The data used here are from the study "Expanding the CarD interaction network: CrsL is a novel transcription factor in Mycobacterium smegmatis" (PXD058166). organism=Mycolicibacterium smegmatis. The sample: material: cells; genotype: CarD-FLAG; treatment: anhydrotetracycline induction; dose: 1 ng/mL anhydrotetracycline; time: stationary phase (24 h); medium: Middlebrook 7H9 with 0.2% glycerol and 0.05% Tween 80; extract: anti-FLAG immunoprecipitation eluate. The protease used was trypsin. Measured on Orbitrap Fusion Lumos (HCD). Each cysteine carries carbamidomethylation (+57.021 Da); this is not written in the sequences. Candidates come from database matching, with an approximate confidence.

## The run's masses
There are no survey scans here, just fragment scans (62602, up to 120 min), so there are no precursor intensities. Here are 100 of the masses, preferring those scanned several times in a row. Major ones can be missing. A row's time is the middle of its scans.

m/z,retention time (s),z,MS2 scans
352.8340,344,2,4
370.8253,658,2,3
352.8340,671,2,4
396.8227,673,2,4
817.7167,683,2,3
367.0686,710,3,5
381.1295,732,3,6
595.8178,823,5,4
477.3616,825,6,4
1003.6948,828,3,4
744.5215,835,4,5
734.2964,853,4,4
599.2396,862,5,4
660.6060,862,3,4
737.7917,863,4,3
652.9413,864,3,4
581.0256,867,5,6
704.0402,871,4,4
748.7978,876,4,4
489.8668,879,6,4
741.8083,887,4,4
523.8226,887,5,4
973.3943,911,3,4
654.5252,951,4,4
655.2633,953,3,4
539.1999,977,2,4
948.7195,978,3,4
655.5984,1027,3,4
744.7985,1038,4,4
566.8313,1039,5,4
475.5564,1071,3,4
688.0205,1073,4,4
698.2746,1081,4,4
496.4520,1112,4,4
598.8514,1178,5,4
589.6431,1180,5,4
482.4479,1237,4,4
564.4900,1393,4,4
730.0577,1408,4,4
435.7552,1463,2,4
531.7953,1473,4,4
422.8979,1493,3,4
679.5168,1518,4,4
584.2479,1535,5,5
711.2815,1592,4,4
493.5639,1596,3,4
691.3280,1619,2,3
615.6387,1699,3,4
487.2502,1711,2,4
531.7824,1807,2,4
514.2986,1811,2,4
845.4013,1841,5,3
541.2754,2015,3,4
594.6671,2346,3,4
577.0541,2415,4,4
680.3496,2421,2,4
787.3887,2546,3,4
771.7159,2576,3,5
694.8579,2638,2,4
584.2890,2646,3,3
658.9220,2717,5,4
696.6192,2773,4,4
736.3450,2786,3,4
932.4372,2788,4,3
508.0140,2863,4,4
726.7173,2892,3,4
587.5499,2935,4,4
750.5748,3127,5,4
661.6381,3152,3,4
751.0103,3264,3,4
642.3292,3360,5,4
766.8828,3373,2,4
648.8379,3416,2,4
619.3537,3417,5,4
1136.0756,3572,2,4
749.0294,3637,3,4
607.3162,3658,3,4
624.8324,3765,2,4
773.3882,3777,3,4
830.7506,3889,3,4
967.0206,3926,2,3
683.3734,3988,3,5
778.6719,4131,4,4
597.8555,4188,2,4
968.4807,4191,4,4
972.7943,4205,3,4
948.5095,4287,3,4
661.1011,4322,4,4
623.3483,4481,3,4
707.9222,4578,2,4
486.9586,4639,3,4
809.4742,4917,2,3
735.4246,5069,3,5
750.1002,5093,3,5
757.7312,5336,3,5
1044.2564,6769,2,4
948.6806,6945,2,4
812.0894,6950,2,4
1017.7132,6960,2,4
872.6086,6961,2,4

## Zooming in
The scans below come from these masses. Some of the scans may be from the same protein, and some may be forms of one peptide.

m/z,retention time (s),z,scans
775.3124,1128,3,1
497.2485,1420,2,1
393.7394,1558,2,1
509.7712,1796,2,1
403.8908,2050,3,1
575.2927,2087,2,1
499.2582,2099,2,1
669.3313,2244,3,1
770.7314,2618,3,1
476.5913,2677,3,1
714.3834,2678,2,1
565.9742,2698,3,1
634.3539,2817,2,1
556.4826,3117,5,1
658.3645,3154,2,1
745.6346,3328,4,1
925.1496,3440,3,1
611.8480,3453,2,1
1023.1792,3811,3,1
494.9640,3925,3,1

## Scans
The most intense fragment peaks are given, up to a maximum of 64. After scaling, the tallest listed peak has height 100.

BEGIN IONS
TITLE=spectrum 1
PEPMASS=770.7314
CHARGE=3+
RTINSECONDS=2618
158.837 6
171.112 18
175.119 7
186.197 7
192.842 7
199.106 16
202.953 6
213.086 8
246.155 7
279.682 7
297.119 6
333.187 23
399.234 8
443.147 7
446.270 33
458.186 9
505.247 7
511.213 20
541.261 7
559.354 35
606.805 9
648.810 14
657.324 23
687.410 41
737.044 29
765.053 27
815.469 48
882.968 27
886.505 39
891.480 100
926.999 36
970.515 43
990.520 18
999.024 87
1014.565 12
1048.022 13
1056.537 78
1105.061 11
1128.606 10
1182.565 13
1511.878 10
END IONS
Best match: TPDGSAPTRDALNQAQQIISAR
How sure: 0.99
Alternatives: n/a
From: Protein translocase subunit SecD (secD, A0QWJ2)
Peak assignments: y16++ (891.480), y19++ (999.024), y20++ (1056.537), y7 (815.469), y18++ (970.515), y6 (687.410), y8 (886.505), y17++ (926.999), y5 (559.354), y4 (446.270), y21+++ (737.044), y16-NH3++ (882.968), precursor-NH3+++ (765.053), y3 (333.187), b6-H2O (511.213), a2 (171.112), y19-NH3++ (990.520), b2 (199.106), b13++ (648.810), y20-NH3++ (1048.022), b12 (1182.565), y9 (1014.565), y21++ (1105.061), y10 (1128.606), b5 (458.186), y7-H2O++ (399.234), PD internal (213.086), y1 (175.119), y2 (246.155)

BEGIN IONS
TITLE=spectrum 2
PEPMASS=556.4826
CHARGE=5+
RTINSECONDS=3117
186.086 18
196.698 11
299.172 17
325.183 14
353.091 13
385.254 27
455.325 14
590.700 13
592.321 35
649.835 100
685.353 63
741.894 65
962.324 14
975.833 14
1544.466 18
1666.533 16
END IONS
Best match: no confident match

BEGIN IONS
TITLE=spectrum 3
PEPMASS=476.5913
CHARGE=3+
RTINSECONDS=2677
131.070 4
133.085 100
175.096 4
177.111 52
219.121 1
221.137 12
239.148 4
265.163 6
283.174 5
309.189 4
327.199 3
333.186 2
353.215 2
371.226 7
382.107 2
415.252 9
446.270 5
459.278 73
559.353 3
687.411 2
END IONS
Against scan 1, this peptide measures about 882.42 Da lighter. Shared peaks include that scan's y3, y4, y5 and y6.
Best match: DALNQAQQIISAR
How sure: 0.90
Alternatives: n/a
From: Protein translocase subunit SecD (secD, A0QWJ2)
Peak assignments: y4 (446.270), y5 (559.353), y3 (333.186), y6 (687.411)

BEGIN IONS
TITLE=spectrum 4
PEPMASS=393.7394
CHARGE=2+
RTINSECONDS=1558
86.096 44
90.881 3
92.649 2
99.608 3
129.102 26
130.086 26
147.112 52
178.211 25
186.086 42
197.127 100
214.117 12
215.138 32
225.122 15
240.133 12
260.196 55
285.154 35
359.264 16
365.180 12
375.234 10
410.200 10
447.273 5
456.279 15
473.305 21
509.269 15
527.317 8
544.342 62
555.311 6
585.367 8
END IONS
Best match: ELANVLK
How sure: 0.95
Alternatives: n/a
From: Protein translocase subunit SecD (secD, A0QWJ2)
Peak assignments: y5 (544.342), y2 (260.196), y1 (147.112), imm L/I (86.096), AN internal (186.086), ANV internal (285.154), a2 (215.138), y1-H2O (129.102), y1-NH3 (130.086), y4 (473.305), y3 (359.264), b2-H2O (225.122), y4-NH3 (456.279), b5-H2O (509.269), NV internal (214.117), b4-H2O (410.200), y5-NH3 (527.317)

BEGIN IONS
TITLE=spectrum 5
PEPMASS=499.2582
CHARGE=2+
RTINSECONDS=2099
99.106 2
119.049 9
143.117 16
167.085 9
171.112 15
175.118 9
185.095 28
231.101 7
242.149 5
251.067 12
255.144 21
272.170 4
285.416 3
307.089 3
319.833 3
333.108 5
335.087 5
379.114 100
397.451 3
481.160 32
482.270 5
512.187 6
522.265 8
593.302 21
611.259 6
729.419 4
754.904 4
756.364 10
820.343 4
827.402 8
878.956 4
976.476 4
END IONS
Best match: GLAYAAFER
How sure: 0.99
Alternatives: n/a
From: amidase (amiC, I7FBP3)
Peak assignments: y5 (593.302), a2 (143.117), b2 (171.112), y6 (756.364), y1 (175.118), y7 (827.402), y4 (522.265), b3 (242.149)

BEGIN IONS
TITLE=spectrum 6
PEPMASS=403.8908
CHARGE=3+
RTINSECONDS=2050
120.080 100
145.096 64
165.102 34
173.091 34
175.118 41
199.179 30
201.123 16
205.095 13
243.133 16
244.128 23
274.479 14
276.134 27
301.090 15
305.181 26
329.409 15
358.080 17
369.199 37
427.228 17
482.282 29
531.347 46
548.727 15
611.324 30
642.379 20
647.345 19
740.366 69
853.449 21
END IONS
Best match: TAALLEELGHR
How sure: 0.99
Alternatives: n/a
From: amidase (amiC, I7FBP3)
Peak assignments: y6 (740.366), a2 (145.096), y1 (175.118), y3 (369.199), b2 (173.091), y5 (611.324), y4 (482.282), b3 (244.128), y7 (853.449), y7++ (427.228), LE internal (243.133)

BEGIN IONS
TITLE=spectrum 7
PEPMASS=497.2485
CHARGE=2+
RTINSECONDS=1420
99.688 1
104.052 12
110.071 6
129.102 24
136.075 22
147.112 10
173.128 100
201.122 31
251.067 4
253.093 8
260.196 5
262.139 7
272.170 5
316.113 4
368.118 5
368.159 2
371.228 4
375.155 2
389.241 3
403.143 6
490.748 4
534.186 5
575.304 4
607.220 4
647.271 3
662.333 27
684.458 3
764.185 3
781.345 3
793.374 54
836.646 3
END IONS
Best match: SIMSGEEIK
How sure: 0.99
Alternatives: n/a
From: Protein translocase subunit SecD (secD, A0QWJ2)
Peak assignments: a2 (173.128), y7 (793.374), b2 (201.122), y6 (662.333), y1-H2O (129.102), imm M (104.052), y1 (147.112), SGEE internal (403.143), y2 (260.196), y3-H2O (371.228), y5 (575.304), GEE internal (316.113), y3 (389.241)

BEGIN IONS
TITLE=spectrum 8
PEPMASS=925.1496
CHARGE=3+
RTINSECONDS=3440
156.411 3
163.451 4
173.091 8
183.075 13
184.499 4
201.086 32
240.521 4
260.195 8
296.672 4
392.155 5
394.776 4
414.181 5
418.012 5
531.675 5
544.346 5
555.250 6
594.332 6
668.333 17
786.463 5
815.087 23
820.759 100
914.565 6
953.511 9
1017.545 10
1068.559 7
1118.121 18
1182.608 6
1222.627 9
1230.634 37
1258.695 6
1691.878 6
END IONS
Best match: EAIPGGNTQITGQFTADSAKELANVLK
How sure: 0.90
Alternatives: n/a
From: Protein translocase subunit SecD (secD, A0QWJ2)
Peak assignments: y24+++ (820.759), y24++ (1230.634), b2 (201.086), b2-H2O (183.075), y19++ (1017.545), y18++ (953.511), y2 (260.195), a2 (173.091), y12 (1258.695), PGGNTQ internal (555.250), y11++ (594.332), y8 (914.565), y16 (1691.878), y7 (786.463), y5 (544.346)

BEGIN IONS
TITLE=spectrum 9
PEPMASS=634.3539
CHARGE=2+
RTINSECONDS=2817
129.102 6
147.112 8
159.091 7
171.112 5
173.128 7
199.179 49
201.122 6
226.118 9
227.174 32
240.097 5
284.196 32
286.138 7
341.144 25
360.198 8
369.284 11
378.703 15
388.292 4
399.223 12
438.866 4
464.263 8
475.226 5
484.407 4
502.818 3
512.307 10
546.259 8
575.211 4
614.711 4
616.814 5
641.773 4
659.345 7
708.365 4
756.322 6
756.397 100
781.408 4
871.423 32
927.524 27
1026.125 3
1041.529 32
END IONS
Best match: ILGLDPIADNAR
How sure: 0.99
Alternatives: n/a
From: ABC transporter ATP-binding protein (MSMEI_3040, I7GAI5)
Peak assignments: y7 (756.397), a2 (199.179), b3 (284.196), y8 (871.423), y10 (1041.529), b2 (227.174), y7++ (378.703), LGLD internal (399.223), b5 (512.307), y5 (546.259), y3 (360.198), GLD internal (286.138), y6 (659.345), y4 (475.226), LG internal (171.112)

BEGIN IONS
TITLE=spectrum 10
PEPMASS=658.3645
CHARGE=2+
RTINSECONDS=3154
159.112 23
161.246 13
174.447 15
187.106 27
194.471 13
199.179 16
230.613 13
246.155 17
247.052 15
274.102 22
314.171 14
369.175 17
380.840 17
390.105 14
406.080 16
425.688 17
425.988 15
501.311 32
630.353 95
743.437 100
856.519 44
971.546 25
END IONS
Best match: VSSADLIEAAIAR
How sure: 0.99
Alternatives: n/a
From: amidase (amiC, I7FBP3)
Peak assignments: y7 (743.437), y6 (630.353), y8 (856.519), y5 (501.311), b2 (187.106), y9 (971.546), a2 (159.112), SAD internal (274.102), y2 (246.155), IEA internal (314.171)

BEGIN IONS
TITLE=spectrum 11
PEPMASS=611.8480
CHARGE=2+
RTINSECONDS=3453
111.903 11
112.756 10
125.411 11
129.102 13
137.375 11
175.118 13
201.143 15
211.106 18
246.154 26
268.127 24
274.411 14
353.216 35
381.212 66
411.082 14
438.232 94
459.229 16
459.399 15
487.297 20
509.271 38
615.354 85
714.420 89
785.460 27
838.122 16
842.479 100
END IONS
Best match: LN[Ammonia-loss]GLGAVQQIAR
How sure: 0.75
Alternatives: n/a
From: Protein translocase subunit SecD (secD, A0QWJ2), if the peptide is right
Peak assignments: y8 (842.479), b5 (438.232), y6 (714.420), y5 (615.354), b4 (381.212), b6 (509.271), a4 (353.216), y7 (785.460), y2 (246.154), b3 (268.127), y4 (487.297), b2 (211.106), y1 (175.118)

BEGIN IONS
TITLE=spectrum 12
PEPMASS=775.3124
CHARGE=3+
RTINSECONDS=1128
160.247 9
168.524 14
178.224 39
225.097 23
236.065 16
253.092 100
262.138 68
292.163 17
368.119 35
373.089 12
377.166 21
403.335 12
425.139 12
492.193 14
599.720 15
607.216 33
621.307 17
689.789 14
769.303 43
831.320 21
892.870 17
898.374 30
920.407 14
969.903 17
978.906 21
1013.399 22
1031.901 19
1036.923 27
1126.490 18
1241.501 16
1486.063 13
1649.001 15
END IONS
Best match: no peptide assigned

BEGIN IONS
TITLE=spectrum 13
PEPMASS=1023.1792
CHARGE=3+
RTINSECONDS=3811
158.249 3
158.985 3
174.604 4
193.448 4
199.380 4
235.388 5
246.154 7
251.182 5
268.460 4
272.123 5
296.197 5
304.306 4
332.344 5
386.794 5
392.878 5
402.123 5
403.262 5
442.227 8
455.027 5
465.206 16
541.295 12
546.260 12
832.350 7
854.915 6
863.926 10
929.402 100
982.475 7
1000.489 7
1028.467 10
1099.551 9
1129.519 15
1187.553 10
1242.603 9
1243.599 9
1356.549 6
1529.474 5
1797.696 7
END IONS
Best match: VDGLGVSGSEVVIDGDNLVITVPGNDGNEAR
How sure: 0.90
Alternatives: n/a
From: Protein translocase subunit SecD (secD, A0QWJ2)
Peak assignments: y9 (929.402), y9++ (465.206), y11 (1129.519), y5 (546.260), b6 (541.295), y10 (1028.467), y12 M+1 (1243.599), b12 (1099.551), y12 (1242.603), b5 (442.227), y8 (832.350), y2 (246.154), b11-H2O (982.475), b11 (1000.489), DGDN internal (402.123), b3 (272.123)

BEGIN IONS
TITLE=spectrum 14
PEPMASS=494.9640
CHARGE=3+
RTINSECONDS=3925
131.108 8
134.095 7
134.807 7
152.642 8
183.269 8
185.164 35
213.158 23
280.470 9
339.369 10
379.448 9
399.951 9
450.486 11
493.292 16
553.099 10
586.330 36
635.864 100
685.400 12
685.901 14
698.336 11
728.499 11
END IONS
Best match: IVVWELIDALRR
How sure: 0.90
Alternatives: n/a
From: ABC transporter ATP-binding protein (MSMEI_3040, I7GAI5)
Peak assignments: y10++ (635.864), y9++ (586.330), a2 (185.164), b2 (213.158), y8++ (493.292), y11++ M+1 (685.901), y11++ (685.400)

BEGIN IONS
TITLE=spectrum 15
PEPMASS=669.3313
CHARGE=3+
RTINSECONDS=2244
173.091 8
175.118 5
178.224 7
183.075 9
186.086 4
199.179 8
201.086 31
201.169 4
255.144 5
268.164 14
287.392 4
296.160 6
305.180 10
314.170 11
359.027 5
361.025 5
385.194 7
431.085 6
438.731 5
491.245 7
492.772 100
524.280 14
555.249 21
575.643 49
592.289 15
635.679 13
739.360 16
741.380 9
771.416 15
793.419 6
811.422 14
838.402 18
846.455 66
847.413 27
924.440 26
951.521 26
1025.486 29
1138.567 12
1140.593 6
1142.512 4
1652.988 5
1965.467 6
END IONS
Compared with scan 8, this peptide measures about 767.45 Da lighter. Recurring here: that scan's b2. Moved by the same mass: scan 8's y12 to 491.245 (y5 here), y16 to 924.440 (y9 here).
Best match: EAIPGGNTQITGQFTADSAK
How sure: 0.90
Alternatives: n/a
From: Protein translocase subunit SecD (secD, A0QWJ2)
Peak assignments: b2 (201.086), y10 (1025.486), y9 (924.440), PGGNTQ internal (555.249), y17-NH3++ (838.402), y7 (739.360), y6 (592.289), IPG internal (268.164), y11 (1138.567), b3 (314.170), y3 (305.180), b2-H2O (183.075), a2 (173.091), y5 (491.245), b3-H2O (296.160)

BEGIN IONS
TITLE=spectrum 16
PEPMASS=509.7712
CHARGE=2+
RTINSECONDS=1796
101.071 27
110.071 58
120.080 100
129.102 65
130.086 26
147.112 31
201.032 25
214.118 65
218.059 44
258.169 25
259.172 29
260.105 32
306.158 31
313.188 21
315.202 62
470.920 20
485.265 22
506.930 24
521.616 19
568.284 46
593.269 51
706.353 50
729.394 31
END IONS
Best match: VNVLATDMR
How sure: 0.98
Alternatives: n/a
From: ABC transporter ATP-binding protein (MSMEI_3040, I7GAI5)
Peak assignments: b2 (214.118), y5 (593.269), y6 (706.353), y2 (306.158), b3 (313.188)

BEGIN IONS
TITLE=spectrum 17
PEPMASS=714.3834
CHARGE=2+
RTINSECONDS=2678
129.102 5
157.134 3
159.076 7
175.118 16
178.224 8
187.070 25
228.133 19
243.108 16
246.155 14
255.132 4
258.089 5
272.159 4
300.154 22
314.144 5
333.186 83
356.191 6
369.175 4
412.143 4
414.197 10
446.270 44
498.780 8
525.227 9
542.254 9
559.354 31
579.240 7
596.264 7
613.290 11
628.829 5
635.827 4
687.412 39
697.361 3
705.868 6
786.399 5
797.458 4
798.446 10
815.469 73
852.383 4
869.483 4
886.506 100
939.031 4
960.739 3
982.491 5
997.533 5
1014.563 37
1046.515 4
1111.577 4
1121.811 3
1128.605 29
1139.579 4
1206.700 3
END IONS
The same neutral mass as scan 3, in a different charge state and at about the same time. Recurring here: that scan's y3, y4, y5 and y6.
Best match: DALNQAQQIISAR
How sure: 0.99
Alternatives: n/a
From: Protein translocase subunit SecD (secD, A0QWJ2)
Peak assignments: y8 (886.506), y3 (333.186), y7 (815.469), y4 (446.270), y6 (687.412), y9 (1014.563), y5 (559.354), y10 (1128.605), b2 (187.070), b3 (300.154), LN internal (228.133), NQ internal (243.108), y1 (175.118), y2 (246.155), b6 (613.290), b4 (414.197), y7-NH3 (798.446), b5 (542.254), b5-NH3 (525.227), y9-H2O++ (498.780), a2 (159.076), b6-NH3 (596.264), precursor-NH3++ (705.868), LNQ internal (356.191), NQA internal (314.144), b9 (982.491), y9-NH3 (997.533), b8-NH3 (852.383), a3 (272.159), y7-H2O (797.458), y10-NH3 (1111.577), y8-NH3 (869.483)

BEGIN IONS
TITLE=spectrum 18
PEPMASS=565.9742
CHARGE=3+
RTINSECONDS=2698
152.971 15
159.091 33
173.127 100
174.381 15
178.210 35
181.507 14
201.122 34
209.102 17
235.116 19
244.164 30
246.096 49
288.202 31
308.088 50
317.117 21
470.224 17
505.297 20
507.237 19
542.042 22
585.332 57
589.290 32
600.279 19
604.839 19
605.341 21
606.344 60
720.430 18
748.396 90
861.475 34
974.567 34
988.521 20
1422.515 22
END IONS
Best match: SLTGEPHLYLPAELR
How sure: 0.90
Alternatives: n/a
From: Coenzyme F420-dependent N5,N10-methylene tetrahydromethanopterin reductase and related flavin-dependent oxidoreductases (Nitriloacetate monooxygenase component A) (MSMEI_3987, I7FGB3)
Peak assignments: a2 (173.127), y13++ (748.396), y5 (585.332), y7 (861.475), y8 (974.567), b2 (201.122), y2 (288.202), y10++ M+1 (605.341), PH internal (235.116), y10++ (604.839), b5-H2O (470.224)

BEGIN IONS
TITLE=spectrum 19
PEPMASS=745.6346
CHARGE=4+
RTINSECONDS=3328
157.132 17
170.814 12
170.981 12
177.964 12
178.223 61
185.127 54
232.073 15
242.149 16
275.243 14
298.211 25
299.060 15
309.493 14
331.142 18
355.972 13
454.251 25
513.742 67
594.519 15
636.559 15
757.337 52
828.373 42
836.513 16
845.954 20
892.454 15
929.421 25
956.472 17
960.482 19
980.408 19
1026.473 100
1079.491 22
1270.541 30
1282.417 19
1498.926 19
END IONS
Best match: LALACAVVGRPELVFLDEPTAGMDAHAR
How sure: 0.90
Alternatives: n/a
From: ABC transporter ATP-binding protein (MSMEI_3040, I7GAI5)
Peak assignments: y10 (1026.473), y10++ (513.742), b2 (185.127), y7 (757.337), y8 (828.373), y12 (1270.541), b3 (298.211), y9 (929.421), y4 (454.251), CAV internal (331.142), a2 (157.132), AC internal (232.073)

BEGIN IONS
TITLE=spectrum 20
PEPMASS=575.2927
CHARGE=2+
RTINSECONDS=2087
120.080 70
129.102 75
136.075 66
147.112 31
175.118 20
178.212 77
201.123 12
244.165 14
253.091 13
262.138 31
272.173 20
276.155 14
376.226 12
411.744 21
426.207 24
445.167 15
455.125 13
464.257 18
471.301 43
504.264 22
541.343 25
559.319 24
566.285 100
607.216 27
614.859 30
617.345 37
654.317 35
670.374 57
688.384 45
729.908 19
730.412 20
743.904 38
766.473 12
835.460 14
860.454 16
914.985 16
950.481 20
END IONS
Best match: not identified

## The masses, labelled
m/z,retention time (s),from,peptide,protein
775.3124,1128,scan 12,no label,-
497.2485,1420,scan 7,SIMSGEEIK,secD
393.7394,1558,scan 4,ELANVLK,secD
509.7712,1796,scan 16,VNVLATDMR,ABC transporter ATP-binding protein (I7GAI5)
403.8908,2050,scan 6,TAALLEELGHR,amiC
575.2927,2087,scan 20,no label,-
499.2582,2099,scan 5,GLAYAAFER,amiC
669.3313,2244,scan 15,EAIPGGNTQITGQFTADSAK,secD
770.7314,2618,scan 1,TPDGSAPTRDALNQAQQIISAR,secD
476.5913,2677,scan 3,DALNQAQQIISAR,secD
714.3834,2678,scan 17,DALNQAQQIISAR,secD
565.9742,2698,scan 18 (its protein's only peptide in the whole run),SLTGEPHLYLPAELR,"Coenzyme F420-dependent N5,N10-methylene tetrahydromethanopterin reductase and related flavin-dependent oxidoreductases (Nitriloacetate monooxygenase component A) (I7FGB3) (rests on one peptide)"
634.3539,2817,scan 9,ILGLDPIADNAR,ABC transporter ATP-binding protein (I7GAI5)
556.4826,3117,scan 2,no label,-
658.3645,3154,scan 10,VSSADLIEAAIAR,amiC
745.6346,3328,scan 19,LALACAVVGRPELVFLDEPTAGMDAHAR,ABC transporter ATP-binding protein (I7GAI5)
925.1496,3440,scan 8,EAIPGGNTQITGQFTADSAKELANVLK,secD
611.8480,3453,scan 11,LN[Ammonia-loss]GLGAVQQIAR (uncertain),"secD, if the peptide is right"
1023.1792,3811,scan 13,VDGLGVSGSEVVIDGDNLVITVPGNDGNEAR,secD
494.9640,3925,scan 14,IVVWELIDALRR,ABC transporter ATP-binding protein (I7GAI5)

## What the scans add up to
- Scans 1, 3, 4, 7, 8, 13, 15 and 17: 7 peptides of Protein translocase subunit SecD (secD, A0QWJ2). These scans cover residues 56-108, 314-322 and 377-403 of its 620 residues. Scan 11 may belong here too.
- Scans 5, 6 and 10: 3 peptides of amidase (amiC, I7FBP3). These scans cover residues 27-39, 49-57 and 279-289 of its 486 residues.
- Scans 9, 14, 16 and 19: 4 peptides of ABC transporter ATP-binding protein (MSMEI_3040, I7GAI5). These scans cover residues 79-90, 155-194 and 294-302 of its 322 residues.